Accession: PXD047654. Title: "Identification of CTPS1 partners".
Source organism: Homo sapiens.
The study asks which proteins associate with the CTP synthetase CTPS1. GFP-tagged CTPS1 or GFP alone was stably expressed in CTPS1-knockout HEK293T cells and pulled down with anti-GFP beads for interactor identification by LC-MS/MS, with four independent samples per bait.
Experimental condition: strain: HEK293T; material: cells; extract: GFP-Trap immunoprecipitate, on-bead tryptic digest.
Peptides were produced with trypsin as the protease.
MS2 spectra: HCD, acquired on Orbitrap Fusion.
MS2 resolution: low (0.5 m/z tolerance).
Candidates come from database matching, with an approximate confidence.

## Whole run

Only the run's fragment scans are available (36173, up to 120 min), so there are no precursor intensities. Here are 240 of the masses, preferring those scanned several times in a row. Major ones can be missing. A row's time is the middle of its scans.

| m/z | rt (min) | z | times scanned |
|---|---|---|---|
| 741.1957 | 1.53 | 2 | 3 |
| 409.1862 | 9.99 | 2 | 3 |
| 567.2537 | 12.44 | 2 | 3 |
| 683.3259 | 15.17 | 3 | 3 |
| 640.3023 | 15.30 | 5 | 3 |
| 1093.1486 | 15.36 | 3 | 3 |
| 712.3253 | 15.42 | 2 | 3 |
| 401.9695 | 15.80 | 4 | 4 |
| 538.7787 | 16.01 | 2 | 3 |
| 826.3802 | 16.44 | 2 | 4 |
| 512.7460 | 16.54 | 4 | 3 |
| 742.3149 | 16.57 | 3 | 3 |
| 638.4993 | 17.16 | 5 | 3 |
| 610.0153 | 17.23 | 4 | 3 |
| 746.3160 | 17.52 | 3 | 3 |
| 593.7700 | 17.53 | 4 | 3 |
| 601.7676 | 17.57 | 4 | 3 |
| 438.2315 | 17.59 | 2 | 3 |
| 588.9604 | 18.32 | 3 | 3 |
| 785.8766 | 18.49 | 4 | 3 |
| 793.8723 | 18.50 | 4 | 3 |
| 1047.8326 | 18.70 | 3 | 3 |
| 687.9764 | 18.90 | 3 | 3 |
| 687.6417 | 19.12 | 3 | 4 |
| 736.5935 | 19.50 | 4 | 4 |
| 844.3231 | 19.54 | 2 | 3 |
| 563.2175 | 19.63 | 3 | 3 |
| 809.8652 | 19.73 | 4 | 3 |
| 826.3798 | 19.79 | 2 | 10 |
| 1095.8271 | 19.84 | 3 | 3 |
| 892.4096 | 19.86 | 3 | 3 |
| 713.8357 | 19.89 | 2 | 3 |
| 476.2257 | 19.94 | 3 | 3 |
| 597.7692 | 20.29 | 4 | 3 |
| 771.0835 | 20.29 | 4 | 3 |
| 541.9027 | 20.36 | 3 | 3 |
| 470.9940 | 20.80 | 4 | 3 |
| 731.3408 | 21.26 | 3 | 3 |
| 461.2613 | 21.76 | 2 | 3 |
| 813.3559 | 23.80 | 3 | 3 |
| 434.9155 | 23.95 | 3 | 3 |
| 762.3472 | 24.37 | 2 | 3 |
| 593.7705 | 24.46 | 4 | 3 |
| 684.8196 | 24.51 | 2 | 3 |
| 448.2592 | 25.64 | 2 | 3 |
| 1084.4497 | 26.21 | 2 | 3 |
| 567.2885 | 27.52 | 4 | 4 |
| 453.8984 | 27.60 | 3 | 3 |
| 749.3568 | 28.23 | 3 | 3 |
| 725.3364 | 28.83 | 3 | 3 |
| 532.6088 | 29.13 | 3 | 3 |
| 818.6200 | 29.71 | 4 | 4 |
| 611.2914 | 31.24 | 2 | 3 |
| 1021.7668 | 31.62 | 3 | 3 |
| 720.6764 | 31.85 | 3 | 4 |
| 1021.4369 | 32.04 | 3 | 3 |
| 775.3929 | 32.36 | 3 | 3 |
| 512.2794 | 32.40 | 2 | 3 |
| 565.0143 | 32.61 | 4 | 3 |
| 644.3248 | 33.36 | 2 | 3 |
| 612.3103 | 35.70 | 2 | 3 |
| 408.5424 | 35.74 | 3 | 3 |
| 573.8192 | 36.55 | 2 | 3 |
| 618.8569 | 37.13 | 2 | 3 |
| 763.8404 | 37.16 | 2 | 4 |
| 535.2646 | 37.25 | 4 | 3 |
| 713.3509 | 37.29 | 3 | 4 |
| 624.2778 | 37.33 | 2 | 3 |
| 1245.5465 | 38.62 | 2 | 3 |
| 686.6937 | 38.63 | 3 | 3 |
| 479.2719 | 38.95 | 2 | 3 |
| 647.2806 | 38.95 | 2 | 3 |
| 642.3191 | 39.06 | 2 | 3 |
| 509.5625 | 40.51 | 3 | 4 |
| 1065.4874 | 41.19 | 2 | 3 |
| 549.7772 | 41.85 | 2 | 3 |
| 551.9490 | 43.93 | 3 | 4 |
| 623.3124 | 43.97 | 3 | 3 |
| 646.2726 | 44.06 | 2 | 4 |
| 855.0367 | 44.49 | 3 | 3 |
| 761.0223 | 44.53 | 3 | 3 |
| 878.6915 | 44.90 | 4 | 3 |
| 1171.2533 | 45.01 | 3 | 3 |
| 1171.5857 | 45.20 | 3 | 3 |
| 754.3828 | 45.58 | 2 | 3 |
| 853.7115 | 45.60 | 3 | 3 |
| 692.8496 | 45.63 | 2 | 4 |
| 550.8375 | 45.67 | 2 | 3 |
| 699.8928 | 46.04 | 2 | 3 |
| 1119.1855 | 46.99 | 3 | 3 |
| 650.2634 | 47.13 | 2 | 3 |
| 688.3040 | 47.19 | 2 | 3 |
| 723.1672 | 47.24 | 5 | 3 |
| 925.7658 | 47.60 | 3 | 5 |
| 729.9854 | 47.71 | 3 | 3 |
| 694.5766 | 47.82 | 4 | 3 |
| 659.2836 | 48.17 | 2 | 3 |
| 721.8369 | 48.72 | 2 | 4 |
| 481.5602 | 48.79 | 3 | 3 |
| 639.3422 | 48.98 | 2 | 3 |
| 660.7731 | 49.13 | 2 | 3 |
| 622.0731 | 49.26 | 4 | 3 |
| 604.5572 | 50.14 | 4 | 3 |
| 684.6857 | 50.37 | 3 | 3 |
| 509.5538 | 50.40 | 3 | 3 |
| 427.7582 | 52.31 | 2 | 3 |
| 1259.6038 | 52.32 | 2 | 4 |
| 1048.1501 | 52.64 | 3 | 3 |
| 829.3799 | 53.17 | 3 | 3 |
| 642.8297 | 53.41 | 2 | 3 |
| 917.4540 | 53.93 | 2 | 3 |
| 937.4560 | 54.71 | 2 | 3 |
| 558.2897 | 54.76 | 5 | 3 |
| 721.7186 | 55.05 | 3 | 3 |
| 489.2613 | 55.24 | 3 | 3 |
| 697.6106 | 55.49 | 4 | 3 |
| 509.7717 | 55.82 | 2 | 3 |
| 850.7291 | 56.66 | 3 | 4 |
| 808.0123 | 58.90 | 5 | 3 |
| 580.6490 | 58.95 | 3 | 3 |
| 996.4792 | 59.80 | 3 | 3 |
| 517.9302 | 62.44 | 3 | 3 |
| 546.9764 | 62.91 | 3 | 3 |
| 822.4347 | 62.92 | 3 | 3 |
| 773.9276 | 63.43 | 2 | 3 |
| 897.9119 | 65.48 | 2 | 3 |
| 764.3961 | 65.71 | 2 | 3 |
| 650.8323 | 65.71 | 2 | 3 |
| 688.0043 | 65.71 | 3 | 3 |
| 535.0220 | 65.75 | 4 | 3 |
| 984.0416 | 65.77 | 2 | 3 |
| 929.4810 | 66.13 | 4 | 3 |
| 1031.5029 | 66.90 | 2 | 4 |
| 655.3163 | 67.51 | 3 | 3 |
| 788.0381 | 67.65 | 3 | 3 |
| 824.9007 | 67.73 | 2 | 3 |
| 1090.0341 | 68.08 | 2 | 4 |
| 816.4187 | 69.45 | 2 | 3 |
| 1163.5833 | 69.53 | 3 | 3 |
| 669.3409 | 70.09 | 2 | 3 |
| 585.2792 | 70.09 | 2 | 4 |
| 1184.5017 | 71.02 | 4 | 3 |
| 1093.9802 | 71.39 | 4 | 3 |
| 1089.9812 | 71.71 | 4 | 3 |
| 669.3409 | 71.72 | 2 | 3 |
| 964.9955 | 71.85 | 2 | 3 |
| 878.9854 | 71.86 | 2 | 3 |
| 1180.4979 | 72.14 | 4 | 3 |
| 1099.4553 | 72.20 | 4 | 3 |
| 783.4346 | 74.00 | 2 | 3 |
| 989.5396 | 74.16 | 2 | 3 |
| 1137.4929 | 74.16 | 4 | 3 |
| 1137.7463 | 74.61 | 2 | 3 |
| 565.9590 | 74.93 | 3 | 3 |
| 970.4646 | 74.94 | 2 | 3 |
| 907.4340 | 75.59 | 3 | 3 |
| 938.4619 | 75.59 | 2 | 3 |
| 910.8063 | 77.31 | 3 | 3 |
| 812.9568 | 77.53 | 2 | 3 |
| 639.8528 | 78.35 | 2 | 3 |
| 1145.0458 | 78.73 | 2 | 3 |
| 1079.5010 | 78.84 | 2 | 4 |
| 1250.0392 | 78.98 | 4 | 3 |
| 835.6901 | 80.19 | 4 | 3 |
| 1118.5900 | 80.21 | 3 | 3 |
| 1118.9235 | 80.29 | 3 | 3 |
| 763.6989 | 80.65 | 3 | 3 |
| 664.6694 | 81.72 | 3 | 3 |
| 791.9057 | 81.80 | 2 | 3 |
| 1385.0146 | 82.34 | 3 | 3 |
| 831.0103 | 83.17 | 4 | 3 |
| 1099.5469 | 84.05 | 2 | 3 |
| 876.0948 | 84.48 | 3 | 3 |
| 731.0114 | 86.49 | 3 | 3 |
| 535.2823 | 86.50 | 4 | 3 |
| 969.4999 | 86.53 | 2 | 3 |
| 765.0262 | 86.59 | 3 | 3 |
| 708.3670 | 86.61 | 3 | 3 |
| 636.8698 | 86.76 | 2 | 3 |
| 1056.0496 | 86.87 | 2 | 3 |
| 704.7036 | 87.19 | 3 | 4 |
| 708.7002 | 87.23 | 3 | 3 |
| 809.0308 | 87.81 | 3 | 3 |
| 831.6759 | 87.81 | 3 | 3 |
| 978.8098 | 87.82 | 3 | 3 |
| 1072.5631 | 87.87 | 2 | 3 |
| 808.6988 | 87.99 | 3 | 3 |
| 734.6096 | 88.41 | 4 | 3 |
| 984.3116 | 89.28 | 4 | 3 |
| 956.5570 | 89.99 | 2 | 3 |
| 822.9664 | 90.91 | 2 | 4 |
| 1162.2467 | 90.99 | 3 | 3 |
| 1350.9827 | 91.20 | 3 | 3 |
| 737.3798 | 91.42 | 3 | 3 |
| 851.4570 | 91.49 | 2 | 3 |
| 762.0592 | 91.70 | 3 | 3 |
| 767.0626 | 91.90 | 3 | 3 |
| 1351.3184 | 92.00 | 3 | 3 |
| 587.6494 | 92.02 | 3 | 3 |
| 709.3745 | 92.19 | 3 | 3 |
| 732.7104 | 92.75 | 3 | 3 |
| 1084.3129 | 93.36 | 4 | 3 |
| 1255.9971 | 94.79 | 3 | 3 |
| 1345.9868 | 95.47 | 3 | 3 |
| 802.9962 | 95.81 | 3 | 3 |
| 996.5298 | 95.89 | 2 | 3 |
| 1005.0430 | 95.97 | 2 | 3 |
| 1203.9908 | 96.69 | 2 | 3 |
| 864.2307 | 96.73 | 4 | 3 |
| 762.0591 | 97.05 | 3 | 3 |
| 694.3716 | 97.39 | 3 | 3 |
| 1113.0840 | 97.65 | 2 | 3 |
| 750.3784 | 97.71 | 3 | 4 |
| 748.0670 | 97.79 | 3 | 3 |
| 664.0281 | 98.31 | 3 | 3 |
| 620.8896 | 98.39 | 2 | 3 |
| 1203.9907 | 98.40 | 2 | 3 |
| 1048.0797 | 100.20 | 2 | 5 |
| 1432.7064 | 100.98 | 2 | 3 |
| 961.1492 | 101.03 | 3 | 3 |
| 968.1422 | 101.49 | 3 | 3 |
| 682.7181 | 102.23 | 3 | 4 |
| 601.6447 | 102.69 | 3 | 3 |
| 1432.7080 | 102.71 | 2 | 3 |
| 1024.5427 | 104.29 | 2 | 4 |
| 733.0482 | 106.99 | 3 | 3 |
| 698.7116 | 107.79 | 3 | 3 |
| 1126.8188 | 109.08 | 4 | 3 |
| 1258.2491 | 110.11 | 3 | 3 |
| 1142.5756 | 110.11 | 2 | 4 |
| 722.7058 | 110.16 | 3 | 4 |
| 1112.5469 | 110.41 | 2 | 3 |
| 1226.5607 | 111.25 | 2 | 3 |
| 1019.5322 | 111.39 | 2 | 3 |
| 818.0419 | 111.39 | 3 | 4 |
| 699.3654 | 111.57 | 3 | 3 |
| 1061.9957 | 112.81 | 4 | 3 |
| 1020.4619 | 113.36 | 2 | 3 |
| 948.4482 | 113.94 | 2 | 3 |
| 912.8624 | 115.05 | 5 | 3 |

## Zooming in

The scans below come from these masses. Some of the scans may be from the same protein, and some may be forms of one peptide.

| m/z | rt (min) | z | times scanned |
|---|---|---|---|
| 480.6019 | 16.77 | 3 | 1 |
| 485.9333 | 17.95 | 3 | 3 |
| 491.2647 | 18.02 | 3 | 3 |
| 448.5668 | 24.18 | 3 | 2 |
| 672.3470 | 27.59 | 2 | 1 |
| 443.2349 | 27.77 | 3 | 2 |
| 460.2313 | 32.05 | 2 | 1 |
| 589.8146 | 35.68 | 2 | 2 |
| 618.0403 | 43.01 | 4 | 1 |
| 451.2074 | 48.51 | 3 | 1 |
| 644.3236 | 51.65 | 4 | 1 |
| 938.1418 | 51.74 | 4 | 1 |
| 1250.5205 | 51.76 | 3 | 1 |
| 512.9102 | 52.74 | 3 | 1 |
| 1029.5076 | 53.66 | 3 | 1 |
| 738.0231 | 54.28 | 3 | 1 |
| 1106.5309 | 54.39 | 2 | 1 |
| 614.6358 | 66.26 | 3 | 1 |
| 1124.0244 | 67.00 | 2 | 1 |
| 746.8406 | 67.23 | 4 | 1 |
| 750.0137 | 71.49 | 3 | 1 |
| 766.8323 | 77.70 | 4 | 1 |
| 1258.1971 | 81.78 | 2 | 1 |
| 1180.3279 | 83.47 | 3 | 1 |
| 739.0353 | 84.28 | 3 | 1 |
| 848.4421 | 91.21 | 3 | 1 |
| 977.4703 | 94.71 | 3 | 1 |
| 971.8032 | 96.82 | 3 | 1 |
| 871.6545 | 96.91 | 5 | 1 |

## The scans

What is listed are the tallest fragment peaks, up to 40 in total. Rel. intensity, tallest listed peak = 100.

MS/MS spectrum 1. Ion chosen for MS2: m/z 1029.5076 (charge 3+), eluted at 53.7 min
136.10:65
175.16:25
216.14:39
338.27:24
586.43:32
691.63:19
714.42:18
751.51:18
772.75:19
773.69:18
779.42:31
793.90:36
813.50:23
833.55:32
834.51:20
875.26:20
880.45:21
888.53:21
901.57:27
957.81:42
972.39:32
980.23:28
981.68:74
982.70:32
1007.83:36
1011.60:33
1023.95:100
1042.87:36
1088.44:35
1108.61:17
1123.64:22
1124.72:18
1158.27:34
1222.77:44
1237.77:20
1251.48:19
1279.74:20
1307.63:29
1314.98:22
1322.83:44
Ion assignments:
175.16  y(1)
751.51  y(13)++
880.45  y(15)++
1158.27  y(20)++
772.75  y(20)+++
1222.77  y(21)++
1322.83  y(23)++
957.81  y(25)+++
216.14  b(2)
1314.98  b(24)++
980.23  y(17)++ or b(18)++
1023.95  parent-H2O+++
Hits:
1. SQVQSLEQEVAQEEGTSQALREEAQRR (confidence 90%)

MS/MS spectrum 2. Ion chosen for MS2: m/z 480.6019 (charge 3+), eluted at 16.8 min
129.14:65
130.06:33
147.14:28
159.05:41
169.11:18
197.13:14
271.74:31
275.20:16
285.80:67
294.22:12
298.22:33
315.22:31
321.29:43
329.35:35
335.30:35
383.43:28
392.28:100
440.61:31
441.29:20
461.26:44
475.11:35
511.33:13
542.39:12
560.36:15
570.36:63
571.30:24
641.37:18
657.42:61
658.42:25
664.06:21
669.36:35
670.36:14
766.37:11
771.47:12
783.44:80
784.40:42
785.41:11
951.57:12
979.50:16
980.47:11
Ion assignments:
147.14  y(1)
275.20  y(2)
461.26  y(3)
560.36  y(4)
657.42  y(5)
329.35  y(5)++
771.47  y(6)
294.22  b(2)
441.29  b(3)
570.36  b(4)
285.80  b(4)++
669.36  b(5)
335.30  b(5)++
783.44  b(6)
392.28  b(6)++
440.61  b(7)++
979.50  b(8)
129.14  y(1)-H2O
542.39  y(4)-H2O
766.37  b(6)-NH3
159.05  Imm-W
571.30  b(4) 13C
658.42  y(5) 13C
670.36  b(5) 13C
784.40  b(6) 13C
980.47  b(8) 13C
Hits:
1. HRFEVNPVWKK (confidence 99%)

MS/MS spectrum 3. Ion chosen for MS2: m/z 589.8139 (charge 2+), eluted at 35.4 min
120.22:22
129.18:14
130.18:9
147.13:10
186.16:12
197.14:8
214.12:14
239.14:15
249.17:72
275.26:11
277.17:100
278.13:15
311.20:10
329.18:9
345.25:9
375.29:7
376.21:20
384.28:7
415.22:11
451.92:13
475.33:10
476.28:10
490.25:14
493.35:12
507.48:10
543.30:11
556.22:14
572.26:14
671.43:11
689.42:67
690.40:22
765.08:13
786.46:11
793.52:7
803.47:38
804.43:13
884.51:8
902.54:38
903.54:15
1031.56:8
Ion assignments:
147.13  y(1)
275.26  y(2)
493.35  y(3)
689.42  y(5)
345.25  y(5)++
803.47  y(6)
902.54  y(7)
451.92  y(7)++
1031.56  y(8)
277.17  b(2)
376.21  b(3)
490.25  b(4)
129.18  y(1)-H2O
475.33  y(3)-H2O
476.28  y(3)-NH3
671.43  y(5)-H2O
786.46  y(6)-NH3
884.51  y(7)-H2O
507.48  y(8)-H2O++
249.17  a(2)
690.40  y(5) 13C
804.43  y(6) 13C
903.54  y(7) 13C
Hits:
1. FEVNPVW[+31.9898]KK (confidence 90%)

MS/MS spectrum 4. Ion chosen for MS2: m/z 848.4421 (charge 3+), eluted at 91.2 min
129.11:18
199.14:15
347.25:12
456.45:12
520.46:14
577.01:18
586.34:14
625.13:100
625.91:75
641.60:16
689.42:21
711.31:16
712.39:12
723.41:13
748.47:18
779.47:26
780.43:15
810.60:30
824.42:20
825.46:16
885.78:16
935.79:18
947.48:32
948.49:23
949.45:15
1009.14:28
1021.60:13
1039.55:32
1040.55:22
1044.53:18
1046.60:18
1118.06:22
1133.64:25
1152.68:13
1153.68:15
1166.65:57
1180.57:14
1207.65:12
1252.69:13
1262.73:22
Ion assignments:
347.25  y(3)
689.42  y(6)
947.48  y(8)
1046.60  y(9)
1133.64  y(10)
1262.73  y(11)
711.31  b(5)
824.42  b(6)
456.45  b(7)++
1039.55  b(8)
520.46  b(8)++
1152.68  b(9)
577.01  b(9)++
641.60  b(10)++
129.11  y(1)-H2O
1021.60  b(8)-H2O
948.49  y(8) 13C
1040.55  b(8) 13C
Hits:
1. FRPFYLSQLEESVEEDVKSLK (confidence 99%)

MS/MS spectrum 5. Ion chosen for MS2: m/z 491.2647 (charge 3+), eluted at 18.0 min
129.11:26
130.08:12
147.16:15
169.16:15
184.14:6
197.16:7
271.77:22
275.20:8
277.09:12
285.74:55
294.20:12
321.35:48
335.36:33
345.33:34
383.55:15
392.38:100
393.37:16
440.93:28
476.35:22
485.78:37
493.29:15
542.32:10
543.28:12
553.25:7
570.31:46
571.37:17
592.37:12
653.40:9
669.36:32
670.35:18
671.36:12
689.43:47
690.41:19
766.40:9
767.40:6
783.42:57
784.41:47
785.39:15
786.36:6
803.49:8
Against scan 2, this peptide measures about 31.99 Da heavier. The peaks in common include scan 2's b(4)++, b(5), b(5)++, b(6), b(6)++, b(7)++, y(1) and y(2). Moved by the same mass, divided by the ion's charge: that scan's y(3) to 493.29, y(4) to 592.37, y(5) to 689.43, y(5)++ to 345.33, y(6) to 803.49.
Ion assignments:
147.16  y(1)
275.20  y(2)
493.29  y(3)
592.37  y(4)
689.43  y(5)
345.33  y(5)++
803.49  y(6)
294.20  b(2)
570.31  b(4)
285.74  b(4)++
669.36  b(5)
335.36  b(5)++
783.42  b(6)
392.38  b(6)++
440.93  b(7)++
129.11  y(1)-H2O
476.35  y(3)-NH3
553.25  b(4)-NH3
766.40  b(6)-NH3
542.32  a(4)
571.37  b(4) 13C
670.35  b(5) 13C
690.41  y(5) 13C
Hits:
1. HRFEVNPVW[+31.9898]KK (confidence 90%)

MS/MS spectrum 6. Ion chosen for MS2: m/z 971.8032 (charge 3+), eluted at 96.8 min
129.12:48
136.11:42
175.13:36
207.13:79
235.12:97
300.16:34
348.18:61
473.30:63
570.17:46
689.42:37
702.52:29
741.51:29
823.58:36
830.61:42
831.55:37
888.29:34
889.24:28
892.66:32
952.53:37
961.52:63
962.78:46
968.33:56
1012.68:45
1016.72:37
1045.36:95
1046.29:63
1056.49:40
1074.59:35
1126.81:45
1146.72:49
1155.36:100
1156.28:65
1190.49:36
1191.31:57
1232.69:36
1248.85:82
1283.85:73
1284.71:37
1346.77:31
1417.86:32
Ion assignments:
175.13  y(1)
473.30  y(4)
830.61  y(7)
961.52  y(8)
1074.59  y(9)
1232.69  y(11)
1346.77  y(12)
1417.86  y(13)
823.58  y(15)++
888.29  y(16)++
1016.72  y(18)++
1045.36  y(19)++
1126.81  y(20)++
1155.36  y(21)++
1190.49  y(22)++
1283.85  y(24)++
235.12  b(2)
348.18  b(3)
207.13  a(2)
136.11  Imm-Y
Hits:
1. SFLADAGYGEQELDANSALMELDKGLR (confidence 99%)

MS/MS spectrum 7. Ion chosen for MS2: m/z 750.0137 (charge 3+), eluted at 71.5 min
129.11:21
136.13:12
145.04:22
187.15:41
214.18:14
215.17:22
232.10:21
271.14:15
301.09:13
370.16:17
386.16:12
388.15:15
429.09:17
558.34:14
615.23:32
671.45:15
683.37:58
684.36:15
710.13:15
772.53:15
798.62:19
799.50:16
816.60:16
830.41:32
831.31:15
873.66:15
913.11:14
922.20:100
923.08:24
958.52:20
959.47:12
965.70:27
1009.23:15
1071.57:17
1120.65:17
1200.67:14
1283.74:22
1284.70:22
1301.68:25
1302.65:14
Ion assignments:
271.14  y(2)
136.13  y(2)++
386.16  y(3)
683.37  y(6)
830.41  y(7)
958.52  y(8)
1071.57  y(9)
1200.67  y(10)
1301.68  y(11)
772.53  y(13)++
873.66  y(15)++
922.20  y(16)++
615.23  y(16)+++
965.70  y(17)++
1009.23  y(18)++
145.04  b(2)
232.10  b(3)
710.13  b(14)++
913.11  y(16)-H2O++
214.18  b(3)-H2O
301.09  b(4)-H2O
388.15  b(5)-H2O
684.36  y(6) 13C
831.31  y(7) 13C
959.47  y(8) 13C
1302.65  y(11) 13C
Hits:
1. SGSSSPDSEITELKFPSIN[+0.9840]HD (confidence 98%)

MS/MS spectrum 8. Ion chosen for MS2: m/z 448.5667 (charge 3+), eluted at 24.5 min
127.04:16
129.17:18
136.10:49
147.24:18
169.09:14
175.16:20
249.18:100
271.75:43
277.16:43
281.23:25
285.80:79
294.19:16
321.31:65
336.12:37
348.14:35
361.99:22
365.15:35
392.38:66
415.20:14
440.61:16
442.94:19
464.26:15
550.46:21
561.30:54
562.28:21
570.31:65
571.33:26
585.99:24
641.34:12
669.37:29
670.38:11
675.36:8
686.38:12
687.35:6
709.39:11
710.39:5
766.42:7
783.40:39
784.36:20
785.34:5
Relative to scan 5, the neutral mass is about 128.09 Da lighter. Shared peaks include scan 5's b(2), b(4), b(4)++, b(5), b(6), b(6)++, b(7)++ and y(1). Moved by the same mass, divided by the ion's charge: scan 5's y(3) to 365.15 (y(2) here), y(4) to 464.26 (y(3) here), y(5) to 561.30 (y(4) here), y(5)++ to 281.23 (y(4)++ here), y(6) to 675.36 (y(5) here).
Ion assignments:
147.24  y(1)
365.15  y(2)
464.26  y(3)
561.30  y(4)
281.23  y(4)++
675.36  y(5)
294.19  b(2)
570.31  b(4)
285.80  b(4)++
669.37  b(5)
783.40  b(6)
392.38  b(6)++
440.61  b(7)++
129.17  y(1)-H2O
348.14  y(2)-NH3
277.16  b(2)-NH3
766.42  b(6)-NH3
562.28  y(4) 13C
571.33  b(4) 13C
670.38  b(5) 13C
784.36  b(6) 13C
Hits:
1. HRFEVNPVW[+31.9898]K (confidence 90%)

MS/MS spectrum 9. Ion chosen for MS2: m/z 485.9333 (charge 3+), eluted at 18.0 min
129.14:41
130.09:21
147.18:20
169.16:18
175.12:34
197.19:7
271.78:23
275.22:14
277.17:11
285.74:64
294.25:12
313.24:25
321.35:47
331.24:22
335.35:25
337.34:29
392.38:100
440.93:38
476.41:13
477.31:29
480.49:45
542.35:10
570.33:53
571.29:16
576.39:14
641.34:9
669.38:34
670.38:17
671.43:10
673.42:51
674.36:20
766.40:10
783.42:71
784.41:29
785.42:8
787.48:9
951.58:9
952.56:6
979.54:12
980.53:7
Compared with scan 2, the neutral mass is about 15.99 Da heavier. Recurring here: scan 2's b(5), b(5)++, b(6), b(6)++, b(7)++, b(8), y(1) and y(2). Moved by the same mass, divided by the ion's charge: scan 2's y(3) to 477.31, y(4) to 576.39, y(5) to 673.42, y(5)++ to 337.34, y(6) to 787.48.
Ion assignments:
147.18  y(1)
275.22  y(2)
477.31  y(3)
576.39  y(4)
673.42  y(5)
337.34  y(5)++
787.48  y(6)
294.25  b(2)
570.33  b(4)
285.74  b(4)++
669.38  b(5)
335.35  b(5)++
783.42  b(6)
392.38  b(6)++
440.93  b(7)++
979.54  b(8)
129.14  y(1)-H2O
277.17  b(2)-NH3
766.40  b(6)-NH3
542.35  a(4)
571.29  b(4) 13C
670.38  b(5) 13C
674.36  y(5) 13C
784.41  b(6) 13C
980.53  b(8) 13C
Hits:
1. HRFEVNPVW[+15.9949]KK (confidence 90%)

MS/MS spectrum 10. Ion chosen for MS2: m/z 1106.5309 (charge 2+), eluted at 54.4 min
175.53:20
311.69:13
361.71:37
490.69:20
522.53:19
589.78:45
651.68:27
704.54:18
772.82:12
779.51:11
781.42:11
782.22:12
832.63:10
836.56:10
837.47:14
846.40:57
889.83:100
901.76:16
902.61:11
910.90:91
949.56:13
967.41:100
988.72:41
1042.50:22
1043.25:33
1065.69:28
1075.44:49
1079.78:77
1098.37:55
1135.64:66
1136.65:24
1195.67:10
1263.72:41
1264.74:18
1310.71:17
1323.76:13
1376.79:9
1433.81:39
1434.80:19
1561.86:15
Ion assignments:
175.53  y(1)
490.69  y(4)
589.78  y(5)
704.54  y(6)
832.63  y(7)
889.83  y(8)
988.72  y(9)
1135.64  y(10)
1263.72  y(11)
1376.79  y(12)
1433.81  y(13)
1561.86  y(14)
846.40  y(15)++
910.90  y(16)++
967.41  y(17)++
522.53  b(4)
651.68  b(5)
779.51  b(6)
836.56  b(7)
949.56  b(8)
1323.76  b(11)
772.82  y(14)-H2O++
901.76  y(16)-H2O++
1136.65  y(10) 13C
1264.74  y(11) 13C
1434.80  y(13) 13C
Hits:
1. KC[+47.9847]LEEQGLKFVGQDVEGER (confidence 85%)

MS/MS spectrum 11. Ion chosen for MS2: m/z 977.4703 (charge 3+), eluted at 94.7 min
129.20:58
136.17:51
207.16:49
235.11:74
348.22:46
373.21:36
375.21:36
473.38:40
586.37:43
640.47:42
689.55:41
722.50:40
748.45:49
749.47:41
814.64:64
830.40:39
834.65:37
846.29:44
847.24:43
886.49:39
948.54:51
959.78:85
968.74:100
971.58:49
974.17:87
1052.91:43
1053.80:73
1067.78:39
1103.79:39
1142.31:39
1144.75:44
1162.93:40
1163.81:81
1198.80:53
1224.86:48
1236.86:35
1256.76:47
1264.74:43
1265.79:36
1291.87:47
Ion assignments:
473.38  y(4)
830.40  y(7)
640.47  y(17)+++
1052.91  y(19)++
1198.80  y(22)++
1291.87  y(24)++
235.11  b(2)
348.22  b(3)
207.16  a(2)
136.17  Imm-Y
Hits:
1. SFLADAGYGEQELDANSALM[+15.9949]ELDKGLR via the M+1 peak (confidence 90%)

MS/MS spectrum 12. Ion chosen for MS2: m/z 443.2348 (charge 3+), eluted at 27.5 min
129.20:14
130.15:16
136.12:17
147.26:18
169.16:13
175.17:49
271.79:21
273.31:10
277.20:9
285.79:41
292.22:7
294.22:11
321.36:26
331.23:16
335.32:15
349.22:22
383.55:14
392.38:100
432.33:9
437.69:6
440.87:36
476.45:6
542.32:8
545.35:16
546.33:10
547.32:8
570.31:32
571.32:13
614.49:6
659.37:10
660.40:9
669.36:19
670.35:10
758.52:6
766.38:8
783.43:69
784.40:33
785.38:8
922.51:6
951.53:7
Relative to scan 9, this peptide measures about 128.10 Da lighter. Recurring here: that scan's b(4), b(4)++, b(5), b(5)++, b(6), b(6)++, b(7)++ and y(1). Moved by the same mass, divided by the ion's charge: scan 9's y(3) to 349.22 (y(2) here), y(5) to 545.35 (y(4) here), y(5)++ to 273.31 (y(4)++ here), y(6) to 659.37 (y(5) here).
Ion assignments:
147.26  y(1)
349.22  y(2)
175.17  y(2)++
545.35  y(4)
273.31  y(4)++
659.37  y(5)
758.52  y(6)
294.22  b(2)
570.31  b(4)
285.79  b(4)++
669.36  b(5)
335.32  b(5)++
783.43  b(6)
392.38  b(6)++
440.87  b(7)++
129.20  y(1)-H2O
130.15  y(1)-NH3
331.23  y(2)-H2O
277.20  b(2)-NH3
766.38  b(6)-NH3
542.32  a(4)
951.53  a(8)
571.32  b(4) 13C
670.35  b(5) 13C
784.40  b(6) 13C
Hits:
1. HRFEVNPVW[+15.9949]K (confidence 75%)

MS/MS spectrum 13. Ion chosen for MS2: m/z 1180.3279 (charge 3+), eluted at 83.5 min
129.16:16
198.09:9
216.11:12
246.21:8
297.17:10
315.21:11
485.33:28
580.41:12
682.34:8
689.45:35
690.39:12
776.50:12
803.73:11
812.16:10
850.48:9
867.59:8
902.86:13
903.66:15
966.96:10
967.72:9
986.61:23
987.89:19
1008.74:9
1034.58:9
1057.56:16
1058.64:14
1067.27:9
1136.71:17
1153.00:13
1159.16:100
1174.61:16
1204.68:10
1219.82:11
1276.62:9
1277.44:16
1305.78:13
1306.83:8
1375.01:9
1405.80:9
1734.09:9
Ion assignments:
246.21  y(2)
986.61  y(9)
1057.56  y(10)
1204.68  y(11)
1305.78  y(12)
902.86  y(17)++
966.96  y(18)++
803.73  b(17)++
1734.09  b(18)
867.59  b(18)++
1276.62  b(26)++
1375.01  b(28)++
129.16  y(1)-H2O
580.41  b(7)-H2O
776.50  b(9)-H2O
1058.64  y(10) 13C
1306.83  y(12) 13C
Hits:
1. IGGIGTVPVGRVETGVLKPGM[+15.9949]VVTFAPVNVTTEVK via the M+1 peak (confidence 40%)

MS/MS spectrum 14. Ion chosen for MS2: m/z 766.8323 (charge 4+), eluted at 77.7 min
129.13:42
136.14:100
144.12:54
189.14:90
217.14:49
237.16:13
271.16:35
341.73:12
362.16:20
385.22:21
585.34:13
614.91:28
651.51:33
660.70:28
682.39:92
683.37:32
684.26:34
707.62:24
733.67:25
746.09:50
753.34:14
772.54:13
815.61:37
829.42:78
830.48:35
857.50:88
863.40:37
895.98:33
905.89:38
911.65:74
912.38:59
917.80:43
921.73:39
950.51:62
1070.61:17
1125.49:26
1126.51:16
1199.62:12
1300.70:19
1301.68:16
Ion assignments:
271.16  y(2)
385.22  y(3)
585.34  y(5)
682.39  y(6)
341.73  y(6)++
829.42  y(7)
1070.61  y(9)
1199.62  y(10)
1300.70  y(11)
707.62  y(12)++
815.61  y(14)++
921.73  y(16)++
614.91  y(16)+++
895.98  y(24)+++
950.51  y(25)+++
217.14  b(2)
660.70  b(12)++
746.09  b(20)+++
362.16  b(3)-H2O
1125.49  b(11)-H3PO4
189.14  a(2)
136.14  Imm-Y
683.37  y(6) 13C
830.48  y(7) 13C
1126.51  b(11)-H3PO4 13C
1301.68  y(11) 13C
Hits:
1. DTYSDRSGSSS[+79.9663]PDSEITELKFPSINHD (confidence 25%)
2. DTYSDRS[+79.9663]GSSSPDSEITELKFPSINHD (confidence 20%)
3. DTYSDRSGS[+79.9663]SSPDSEITELKFPSINHD (confidence 20%)
4. DTYS[+79.9663]DRSGSSSPDSEITELKFPSINHD (confidence 15%)
The doubt is over which residue is modified.

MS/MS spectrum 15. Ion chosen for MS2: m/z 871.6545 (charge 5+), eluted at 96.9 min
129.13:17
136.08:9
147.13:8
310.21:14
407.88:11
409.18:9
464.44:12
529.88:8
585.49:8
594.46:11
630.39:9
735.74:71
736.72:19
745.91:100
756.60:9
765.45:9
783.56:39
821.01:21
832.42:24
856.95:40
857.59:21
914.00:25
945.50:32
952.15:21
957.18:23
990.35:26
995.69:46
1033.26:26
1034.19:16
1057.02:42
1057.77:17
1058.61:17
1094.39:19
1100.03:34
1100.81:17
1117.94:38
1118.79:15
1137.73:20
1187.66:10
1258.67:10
Ion assignments:
147.13  y(1)
310.21  y(2)
409.18  y(3)
765.45  y(6)
735.74  y(12)++
1117.94  y(19)++
745.91  y(19)+++
783.56  y(20)+++
821.01  y(21)+++
1033.26  y(24)+++
1057.02  y(25)+++
1100.03  y(26)+++
630.39  b(7)
832.42  b(9)
945.50  b(10)
1058.61  b(11)
529.88  b(11)++
1187.66  b(12)
594.46  b(12)++
1258.67  b(13)
129.13  y(1)-H2O
136.08  Imm-Y
Hits:
1. KDGNASGTTLLEALDC[+305.0682]ILPPTRPTDKPLRLPLQDVYK (confidence 35%)

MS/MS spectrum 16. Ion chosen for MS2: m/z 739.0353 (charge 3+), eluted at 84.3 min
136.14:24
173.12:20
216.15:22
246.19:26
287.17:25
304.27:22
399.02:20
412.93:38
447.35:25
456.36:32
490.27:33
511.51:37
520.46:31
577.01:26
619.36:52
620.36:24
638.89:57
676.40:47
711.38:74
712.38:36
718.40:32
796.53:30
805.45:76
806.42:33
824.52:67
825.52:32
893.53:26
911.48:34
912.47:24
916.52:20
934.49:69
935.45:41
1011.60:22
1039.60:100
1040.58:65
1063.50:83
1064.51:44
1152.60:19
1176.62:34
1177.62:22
Relative to scan 4, the neutral mass is about 328.22 Da lighter. Recurring here: that scan's b(5), b(6), b(7)++, b(8), b(8)++, b(9) and b(9)++. Moved by the same mass: that scan's y(8) to 619.36 (y(5) here), y(9) to 718.40 (y(6) here), y(10) to 805.45 (y(7) here), y(11) to 934.49 (y(8) here).
Ion assignments:
246.19  y(2)
490.27  y(4)
619.36  y(5)
718.40  y(6)
805.45  y(7)
934.49  y(8)
1063.50  y(9)
1176.62  y(10)
304.27  b(2)
711.38  b(5)
824.52  b(6)
412.93  b(6)++
911.48  b(7)
456.36  b(7)++
1039.60  b(8)
520.46  b(8)++
1152.60  b(9)
577.01  b(9)++
916.52  y(8)-H2O
287.17  b(2)-NH3
893.53  b(7)-H2O
447.35  b(7)-H2O++
1011.60  a(8)
136.14  Imm-Y
620.36  y(5) 13C
712.38  b(5) 13C
806.42  y(7) 13C
825.52  b(6) 13C
912.47  b(7) 13C
935.45  y(8) 13C
1040.58  b(8) 13C
1064.51  y(9) 13C
1177.62  y(10) 13C
Hits:
1. FRPFYLSQLEESVEEDVK (confidence 99%)

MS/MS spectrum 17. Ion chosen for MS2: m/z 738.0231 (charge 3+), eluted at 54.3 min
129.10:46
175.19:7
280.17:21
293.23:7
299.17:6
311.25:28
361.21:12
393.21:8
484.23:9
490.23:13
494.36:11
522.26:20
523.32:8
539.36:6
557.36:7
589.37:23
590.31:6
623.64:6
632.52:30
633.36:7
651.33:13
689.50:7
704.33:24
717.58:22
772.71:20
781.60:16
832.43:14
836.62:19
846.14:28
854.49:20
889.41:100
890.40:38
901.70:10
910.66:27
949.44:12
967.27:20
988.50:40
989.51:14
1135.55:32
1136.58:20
The same neutral mass as scan 10, at another charge and at about the same time. The peaks in common include that scan's y(6), y(7), y(8), y(9), y(10), y(15)++, y(16)++ and y(17)++.
Ion assignments:
175.19  y(1)
361.21  y(3)
490.23  y(4)
589.37  y(5)
704.33  y(6)
832.43  y(7)
889.41  y(8)
988.50  y(9)
1135.55  y(10)
632.52  y(11)++
717.58  y(13)++
781.60  y(14)++
846.14  y(15)++
910.66  y(16)++
967.27  y(17)++
280.17  b(2)
393.21  b(3)
522.26  b(4)
651.33  b(5)
949.44  b(8)
539.36  b(9)++
901.70  y(16)-H2O++
523.32  b(4) 13C
590.31  y(5) 13C
890.40  y(8) 13C
989.51  y(9) 13C
1136.58  y(10) 13C
Hits:
1. KC[+47.9847]LEEQGLKFVGQDVEGER (confidence 90%)

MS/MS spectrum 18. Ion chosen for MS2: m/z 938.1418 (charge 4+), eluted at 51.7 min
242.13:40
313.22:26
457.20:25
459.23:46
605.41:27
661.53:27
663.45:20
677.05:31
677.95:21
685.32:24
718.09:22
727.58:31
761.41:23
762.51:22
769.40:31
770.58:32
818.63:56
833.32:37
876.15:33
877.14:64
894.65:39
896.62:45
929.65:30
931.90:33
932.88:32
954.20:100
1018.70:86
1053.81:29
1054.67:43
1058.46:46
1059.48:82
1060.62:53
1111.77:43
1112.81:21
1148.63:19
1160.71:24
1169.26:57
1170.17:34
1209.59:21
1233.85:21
Ion assignments:
459.23  y(5)
661.53  y(12)++
718.09  y(13)++
896.62  y(16)++
954.20  y(17)++
1018.70  y(18)++
1053.81  y(19)++
1111.77  y(20)++
1169.26  y(21)++
1233.85  y(22)++
242.13  b(3)
313.22  b(4)
769.40  b(8)
Hits:
1. VAAAPDEDLDGDDEDDAEDENNIDNRTNFDGPSAK (confidence 90%)

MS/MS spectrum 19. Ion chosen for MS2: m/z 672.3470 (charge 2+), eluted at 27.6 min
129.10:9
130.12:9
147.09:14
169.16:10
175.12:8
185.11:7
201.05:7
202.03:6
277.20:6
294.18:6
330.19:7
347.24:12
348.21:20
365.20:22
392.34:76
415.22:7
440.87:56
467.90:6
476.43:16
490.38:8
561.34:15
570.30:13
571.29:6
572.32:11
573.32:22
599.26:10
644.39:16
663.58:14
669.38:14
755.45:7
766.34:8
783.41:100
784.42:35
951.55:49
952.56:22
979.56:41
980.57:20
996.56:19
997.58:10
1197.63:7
The same neutral mass as scan 8, in a different charge state, but 3 min later. Shared peaks include scan 8's b(4), b(5), b(6), b(6)++, b(7)++, y(1), y(2) and y(4).
Ion assignments:
147.09  y(1)
365.20  y(2)
561.34  y(4)
294.18  b(2)
570.30  b(4)
669.38  b(5)
783.41  b(6)
392.34  b(6)++
440.87  b(7)++
979.56  b(8)
490.38  b(8)++
1197.63  b(9)
599.26  b(9)++
129.10  y(1)-H2O
130.12  y(1)-NH3
347.24  y(2)-H2O
348.21  y(2)-NH3
277.20  b(2)-NH3
766.34  b(6)-NH3
755.45  a(6)
951.55  a(8)
663.58  parent-H2O++
571.29  b(4) 13C
784.42  b(6) 13C
980.57  b(8) 13C
Hits:
1. HRFEVNPVW[+31.9898]K (confidence 90%)

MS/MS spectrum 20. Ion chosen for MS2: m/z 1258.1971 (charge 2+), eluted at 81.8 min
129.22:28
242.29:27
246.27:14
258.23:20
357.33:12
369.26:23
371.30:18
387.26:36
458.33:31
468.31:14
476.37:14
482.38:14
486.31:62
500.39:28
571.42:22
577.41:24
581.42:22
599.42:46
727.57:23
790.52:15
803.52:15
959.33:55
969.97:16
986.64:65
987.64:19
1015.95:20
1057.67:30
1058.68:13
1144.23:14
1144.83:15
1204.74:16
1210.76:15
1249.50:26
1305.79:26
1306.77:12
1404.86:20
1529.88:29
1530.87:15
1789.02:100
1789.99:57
Ion assignments:
246.27  y(2)
476.37  y(4)
577.41  y(5)
790.52  y(7)
986.64  y(9)
1057.67  y(10)
1204.74  y(11)
1305.79  y(12)
1404.86  y(13)
1789.02  y(17)
959.33  y(18)++
1015.95  y(19)++
1144.23  y(22)++
387.26  b(4)
486.31  b(5)
599.42  b(6)
727.57  b(7)
1210.76  b(12)
1529.88  b(15)
129.22  y(1)-H2O
357.33  y(3)-H2O
369.26  b(4)-H2O
468.31  b(5)-H2O
581.42  b(6)-H2O
571.42  a(6)
458.33  a(5) or y(4)-H2O
1249.50  parent-H2O++
987.64  y(9) 13C
1058.68  y(10) 13C
1306.77  y(12) 13C
1530.87  b(15) 13C
1789.99  y(17) 13C
Hits:
1. VETGVLKPGMVVTFAPVNVTTEVK (confidence 99%)

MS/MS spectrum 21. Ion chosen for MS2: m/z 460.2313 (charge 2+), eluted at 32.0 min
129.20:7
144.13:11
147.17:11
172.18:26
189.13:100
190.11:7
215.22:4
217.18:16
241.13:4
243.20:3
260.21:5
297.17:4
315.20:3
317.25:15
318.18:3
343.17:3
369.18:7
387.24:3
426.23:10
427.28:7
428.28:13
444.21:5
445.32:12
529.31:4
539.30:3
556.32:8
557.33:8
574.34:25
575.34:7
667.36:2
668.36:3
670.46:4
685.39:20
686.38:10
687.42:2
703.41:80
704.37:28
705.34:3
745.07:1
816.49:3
Ion assignments:
147.17  y(1)
260.21  y(2)
317.25  y(3)
445.32  y(4)
574.34  y(5)
703.41  y(6)
816.49  y(7)
217.18  b(2)
129.20  y(1)-H2O
243.20  y(2)-NH3
428.28  y(4)-NH3
556.32  y(5)-H2O
685.39  y(6)-H2O
189.13  a(2)
704.37  y(6) 13C
Hits:
1. CLEEQGLK (confidence 99%)

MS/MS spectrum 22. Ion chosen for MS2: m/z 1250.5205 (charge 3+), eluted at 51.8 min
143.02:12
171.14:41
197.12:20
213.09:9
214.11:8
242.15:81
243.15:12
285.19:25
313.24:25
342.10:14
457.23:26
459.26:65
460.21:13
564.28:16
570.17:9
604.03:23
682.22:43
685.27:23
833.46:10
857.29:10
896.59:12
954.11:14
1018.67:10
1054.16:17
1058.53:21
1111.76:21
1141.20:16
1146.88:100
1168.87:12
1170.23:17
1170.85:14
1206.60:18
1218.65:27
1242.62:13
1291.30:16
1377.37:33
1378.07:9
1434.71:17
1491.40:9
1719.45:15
The same neutral mass as scan 18, at another charge and at about the same time. The peaks in common include that scan's b(4), y(5), y(16)++, y(17)++, y(18)++, y(19)++, y(20)++ and y(21)++.
Ion assignments:
459.26  y(5)
1206.60  y(11)
604.03  y(11)++
1434.71  y(13)
896.59  y(16)++
954.11  y(17)++
1018.67  y(18)++
1054.16  y(19)++
1111.76  y(20)++
1168.87  y(21)++
1291.30  y(23)++
1377.37  y(25)++
1491.40  y(27)++
1719.45  y(31)++
1146.88  y(31)+++
1170.23  y(32)+++
171.14  b(2)
242.15  b(3)
313.24  b(4)
285.19  a(4)
460.21  y(5) 13C
Hits:
1. VAAAPDEDLDGDDEDDAEDENNIDNRTNFDGPSAK (confidence 90%)

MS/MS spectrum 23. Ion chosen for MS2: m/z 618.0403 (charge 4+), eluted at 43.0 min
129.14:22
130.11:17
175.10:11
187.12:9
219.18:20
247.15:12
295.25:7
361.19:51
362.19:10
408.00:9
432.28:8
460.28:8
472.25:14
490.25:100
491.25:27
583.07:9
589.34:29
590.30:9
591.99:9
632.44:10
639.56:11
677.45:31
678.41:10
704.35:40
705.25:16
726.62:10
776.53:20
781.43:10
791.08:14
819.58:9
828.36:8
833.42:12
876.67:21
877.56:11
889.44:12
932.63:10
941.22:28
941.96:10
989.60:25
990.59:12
Against scan 17, this peptide measures about 257.08 Da heavier. Shared peaks include scan 17's y(1), y(3), y(4), y(5), y(6), y(8), y(11)++ and y(14)++.
Ion assignments:
175.10  y(1)
361.19  y(3)
490.25  y(4)
589.34  y(5)
295.25  y(5)++
704.35  y(6)
889.44  y(8)
632.44  y(11)++
781.43  y(14)++
791.08  b(11)++
819.58  b(12)++
941.22  b(14)++
472.25  y(4)-H2O
362.19  y(3) 13C
491.25  y(4) 13C
590.30  y(5) 13C
705.25  y(6) 13C
Hits:
1. KC[+305.0682]LEEQGLKFVGQDVEGER (confidence 85%)

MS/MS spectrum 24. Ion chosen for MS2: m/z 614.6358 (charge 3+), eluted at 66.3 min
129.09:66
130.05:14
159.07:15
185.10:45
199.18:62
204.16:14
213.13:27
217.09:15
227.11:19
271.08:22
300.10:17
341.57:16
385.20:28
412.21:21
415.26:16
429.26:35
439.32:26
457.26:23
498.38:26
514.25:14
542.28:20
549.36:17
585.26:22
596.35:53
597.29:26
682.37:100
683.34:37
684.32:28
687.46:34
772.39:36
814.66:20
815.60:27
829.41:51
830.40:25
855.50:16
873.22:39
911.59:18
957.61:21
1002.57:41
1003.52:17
Ion assignments:
271.08  y(2)
385.20  y(3)
585.26  y(5)
682.37  y(6)
829.41  y(7)
415.26  y(7)++
957.61  y(8)
815.60  y(14)++
873.22  y(15)++
213.13  b(2)
300.10  b(3)
429.26  b(4)
542.28  b(5)
772.39  b(7)
185.10  a(2)
514.25  a(5)
498.38  y(4) or b(9)-H2O++
683.34  y(6) 13C
830.40  y(7) 13C
Hits:
1. PDSEITELKFPSINHD (confidence 99%)

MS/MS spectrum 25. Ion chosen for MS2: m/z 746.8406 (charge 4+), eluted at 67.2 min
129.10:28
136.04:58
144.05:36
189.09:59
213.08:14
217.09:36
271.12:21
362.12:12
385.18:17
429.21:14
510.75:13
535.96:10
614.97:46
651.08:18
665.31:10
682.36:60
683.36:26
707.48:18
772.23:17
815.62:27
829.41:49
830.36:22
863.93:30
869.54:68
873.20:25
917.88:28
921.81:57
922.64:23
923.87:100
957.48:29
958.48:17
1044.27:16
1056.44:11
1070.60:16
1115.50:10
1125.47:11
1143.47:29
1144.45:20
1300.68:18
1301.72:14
Relative to scan 24, this peptide measures about 1142.45 Da heavier. Recurring here: that scan's y(2), y(3), y(6), y(7), y(8), y(14)++ and y(15)++.
Ion assignments:
271.12  y(2)
385.18  y(3)
682.36  y(6)
829.41  y(7)
957.48  y(8)
1070.60  y(9)
535.96  y(9)++
1300.68  y(11)
651.08  y(11)++
707.48  y(12)++
772.23  y(13)++
815.62  y(14)++
873.20  y(15)++
921.81  y(16)++
614.97  y(16)+++
869.54  y(24)+++
923.87  y(25)+++
217.09  b(2)
1056.44  b(10)
1143.47  b(11)
665.31  y(6)-NH3
863.93  y(15)-H2O++
362.12  b(3)-H2O
1125.47  b(11)-H2O
189.09  a(2)
136.04  Imm-Y
683.36  y(6) 13C
830.36  y(7) 13C
958.48  y(8) 13C
1144.45  b(11) 13C
1301.72  y(11) 13C
Hits:
1. DTYSDRSGSSSPDSEITELKFPSINHD (confidence 99%)

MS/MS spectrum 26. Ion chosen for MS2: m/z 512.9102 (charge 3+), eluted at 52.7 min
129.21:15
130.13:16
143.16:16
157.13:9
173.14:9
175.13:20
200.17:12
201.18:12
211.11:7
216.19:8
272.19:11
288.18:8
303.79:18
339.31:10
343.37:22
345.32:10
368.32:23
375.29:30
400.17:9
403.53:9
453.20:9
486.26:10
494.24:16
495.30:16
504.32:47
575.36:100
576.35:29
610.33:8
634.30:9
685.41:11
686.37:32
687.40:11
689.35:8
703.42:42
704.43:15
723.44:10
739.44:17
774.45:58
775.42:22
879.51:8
Ion assignments: no ion series assigned
Hits: unassigned

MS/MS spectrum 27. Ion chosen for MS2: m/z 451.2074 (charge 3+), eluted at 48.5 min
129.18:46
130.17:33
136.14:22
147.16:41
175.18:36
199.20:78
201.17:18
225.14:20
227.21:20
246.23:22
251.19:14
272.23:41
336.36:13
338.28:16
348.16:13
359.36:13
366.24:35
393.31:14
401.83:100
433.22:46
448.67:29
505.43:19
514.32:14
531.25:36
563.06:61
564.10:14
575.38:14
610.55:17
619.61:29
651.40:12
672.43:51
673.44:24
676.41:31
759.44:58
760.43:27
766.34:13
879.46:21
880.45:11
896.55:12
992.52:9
Ion assignments: no ion series assigned
Hits: unknown

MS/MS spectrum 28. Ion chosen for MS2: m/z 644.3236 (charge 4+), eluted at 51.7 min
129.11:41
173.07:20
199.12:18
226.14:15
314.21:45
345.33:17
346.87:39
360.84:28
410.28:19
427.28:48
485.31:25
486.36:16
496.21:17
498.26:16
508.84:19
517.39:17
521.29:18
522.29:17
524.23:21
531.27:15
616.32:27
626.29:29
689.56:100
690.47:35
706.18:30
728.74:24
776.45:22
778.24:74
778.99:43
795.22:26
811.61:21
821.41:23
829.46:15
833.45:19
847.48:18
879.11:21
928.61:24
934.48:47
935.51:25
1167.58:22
Ion assignments:
1167.58  y(10)
689.56  y(12)++
498.26  y(13)+++
795.22  y(14)++
173.07  b(2)
129.11  y(1)-H2O
821.41  y(7)-NH3
934.48  y(8)-NH3
935.51  y(8)-NH3 13C
Hits:
1. GDSIQNEKNPNPIESLEKESAFK (confidence 90%)

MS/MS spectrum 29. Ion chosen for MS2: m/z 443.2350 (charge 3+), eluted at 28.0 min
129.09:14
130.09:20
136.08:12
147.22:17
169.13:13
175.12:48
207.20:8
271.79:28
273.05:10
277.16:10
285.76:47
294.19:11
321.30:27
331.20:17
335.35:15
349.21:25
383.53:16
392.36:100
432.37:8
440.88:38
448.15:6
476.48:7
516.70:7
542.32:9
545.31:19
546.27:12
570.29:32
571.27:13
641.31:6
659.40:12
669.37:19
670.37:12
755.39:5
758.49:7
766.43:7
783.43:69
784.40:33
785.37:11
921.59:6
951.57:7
Against scan 9, this peptide measures about 128.09 Da lighter. The peaks in common include that scan's b(4), b(4)++, b(5), b(5)++, b(6), b(6)++, b(7)++ and y(1). Moved by the same mass: scan 9's y(3) to 349.21 (y(2) here), y(4) to 448.15 (y(3) here), y(5) to 545.31 (y(4) here), y(6) to 659.40 (y(5) here).
Ion assignments:
147.22  y(1)
349.21  y(2)
175.12  y(2)++
448.15  y(3)
545.31  y(4)
659.40  y(5)
758.49  y(6)
294.19  b(2)
570.29  b(4)
285.76  b(4)++
669.37  b(5)
335.35  b(5)++
783.43  b(6)
392.36  b(6)++
440.88  b(7)++
129.09  y(1)-H2O
130.09  y(1)-NH3
331.20  y(2)-H2O
277.16  b(2)-NH3
766.43  b(6)-NH3
542.32  a(4)
755.39  a(6)
951.57  a(8)
571.27  b(4) 13C
784.40  b(6) 13C
Hits:
1. HRFEVNPVW[+15.9949]K (confidence 75%)

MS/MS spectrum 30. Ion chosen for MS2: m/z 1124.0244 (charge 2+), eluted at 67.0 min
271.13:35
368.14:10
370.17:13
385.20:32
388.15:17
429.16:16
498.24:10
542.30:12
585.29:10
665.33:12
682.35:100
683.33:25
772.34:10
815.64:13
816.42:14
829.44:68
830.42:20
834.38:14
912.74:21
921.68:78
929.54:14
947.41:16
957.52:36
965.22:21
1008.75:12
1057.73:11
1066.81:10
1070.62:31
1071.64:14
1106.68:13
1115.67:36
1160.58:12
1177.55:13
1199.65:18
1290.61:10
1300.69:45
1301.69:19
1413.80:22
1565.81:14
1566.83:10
Compared with scan 7, this peptide measures about 0.99 Da lighter. Shared peaks include scan 7's y(2), y(17)++ and y(18)++.
Ion assignments:
271.13  y(2)
385.20  y(3)
498.24  y(4)
585.29  y(5)
682.35  y(6)
829.44  y(7)
957.52  y(8)
1070.62  y(9)
1199.65  y(10)
1300.69  y(11)
1413.80  y(12)
815.64  y(14)++
921.68  y(16)++
965.22  y(17)++
1008.75  y(18)++
834.38  b(9)
947.41  b(10)
1177.55  b(12)
1290.61  b(13)
1565.81  b(15)
1057.73  b(20)++
368.14  y(3)-NH3
665.33  y(6)-NH3
388.15  b(5)-H2O
816.42  b(9)-H2O
683.33  y(6) 13C
830.42  y(7) 13C
1071.64  y(9) 13C
1301.69  y(11) 13C
1566.83  b(15) 13C
Hits:
1. SGSSSPDSEITELKFPSINHD (confidence 99%)

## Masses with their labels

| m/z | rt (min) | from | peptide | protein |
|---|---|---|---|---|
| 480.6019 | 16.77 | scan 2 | HRFEVNPVWKK | CTPS1 |
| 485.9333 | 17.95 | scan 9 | HRFEVNPVW[+15.9949]KK | CTPS1 |
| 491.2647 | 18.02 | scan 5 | HRFEVNPVW[+31.9898]KK | CTPS1 |
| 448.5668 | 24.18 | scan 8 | HRFEVNPVW[+31.9898]K | CTPS1 |
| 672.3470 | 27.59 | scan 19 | HRFEVNPVW[+31.9898]K | CTPS1 |
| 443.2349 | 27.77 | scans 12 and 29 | HRFEVNPVW[+15.9949]K (uncertain) | CTPS1, if the peptide is right |
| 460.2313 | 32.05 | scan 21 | CLEEQGLK | CTPS1 |
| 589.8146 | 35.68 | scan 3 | FEVNPVW[+31.9898]KK | CTPS1 |
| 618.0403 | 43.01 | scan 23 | KC[+305.0682]LEEQGLKFVGQDVEGER | CTPS1 |
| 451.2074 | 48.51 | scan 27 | unassigned | - |
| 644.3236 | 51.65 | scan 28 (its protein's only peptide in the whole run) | GDSIQNEKNPNPIESLEKESAFK | BRCA1 (rests on one peptide) |
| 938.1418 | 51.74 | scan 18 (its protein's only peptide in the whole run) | VAAAPDEDLDGDDEDDAEDENNIDNRTNFDGPSAK | GON7 (rests on one peptide) |
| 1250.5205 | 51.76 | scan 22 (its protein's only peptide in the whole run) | VAAAPDEDLDGDDEDDAEDENNIDNRTNFDGPSAK | GON7 (rests on one peptide) |
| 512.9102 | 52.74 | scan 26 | unassigned | - |
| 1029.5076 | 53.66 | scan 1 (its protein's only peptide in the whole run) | SQVQSLEQEVAQEEGTSQALREEAQRR | CEP85 (rests on one peptide) |
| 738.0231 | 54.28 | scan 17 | KC[+47.9847]LEEQGLKFVGQDVEGER | CTPS1 |
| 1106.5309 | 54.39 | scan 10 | KC[+47.9847]LEEQGLKFVGQDVEGER | CTPS1 |
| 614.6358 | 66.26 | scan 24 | PDSEITELKFPSINHD | CTPS1 |
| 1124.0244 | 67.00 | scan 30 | SGSSSPDSEITELKFPSINHD | CTPS1 |
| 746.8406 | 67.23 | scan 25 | DTYSDRSGSSSPDSEITELKFPSINHD | CTPS1 |
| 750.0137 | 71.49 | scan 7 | SGSSSPDSEITELKFPSIN[+0.9840]HD | CTPS1 |
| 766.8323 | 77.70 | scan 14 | DTYSDRSGSSS[+79.9663]PDSEITELKFPSINHD (site uncertain) | CTPS1 |
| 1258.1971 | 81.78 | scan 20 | VETGVLKPGMVVTFAPVNVTTEVK | EEF1A1 (or a close relative) |
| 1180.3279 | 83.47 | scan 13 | IGGIGTVPVGRVETGVLKPGM[+15.9949]VVTFAPVNVTTEVK via the M+1 peak (only a guess) | EEF1A1 (or a close relative), if the peptide is right |
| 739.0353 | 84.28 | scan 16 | FRPFYLSQLEESVEEDVK | RIPK1 |
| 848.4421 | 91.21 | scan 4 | FRPFYLSQLEESVEEDVKSLK | RIPK1 |
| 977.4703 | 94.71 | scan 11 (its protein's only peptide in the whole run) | SFLADAGYGEQELDANSALM[+15.9949]ELDKGLR via the M+1 peak | INTS7 (rests on one peptide) |
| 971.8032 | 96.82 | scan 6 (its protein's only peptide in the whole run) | SFLADAGYGEQELDANSALMELDKGLR | INTS7 (rests on one peptide) |
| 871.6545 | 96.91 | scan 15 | KDGNASGTTLLEALDC[+305.0682]ILPPTRPTDKPLRLPLQDVYK (only a guess) | EEF1A1 (or a close relative), if the peptide is right |

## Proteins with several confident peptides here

- Scans 2, 3, 5, 7, 8, 9, 10, 14, 17, 19, 21, 23, 24, 25 and 30: 8 peptides of CTP synthase 1 (CTPS1, P17812). These scans cover residues 480-508 and 565-591 of its 591 residues. Scans 12 and 29 may belong here too.
- Scans 4 and 16: 2 peptides of Receptor-interacting serine/threonine-protein kinase 1 (RIPK1, Q13546). These scans cover residues 285-305 of its 671 residues.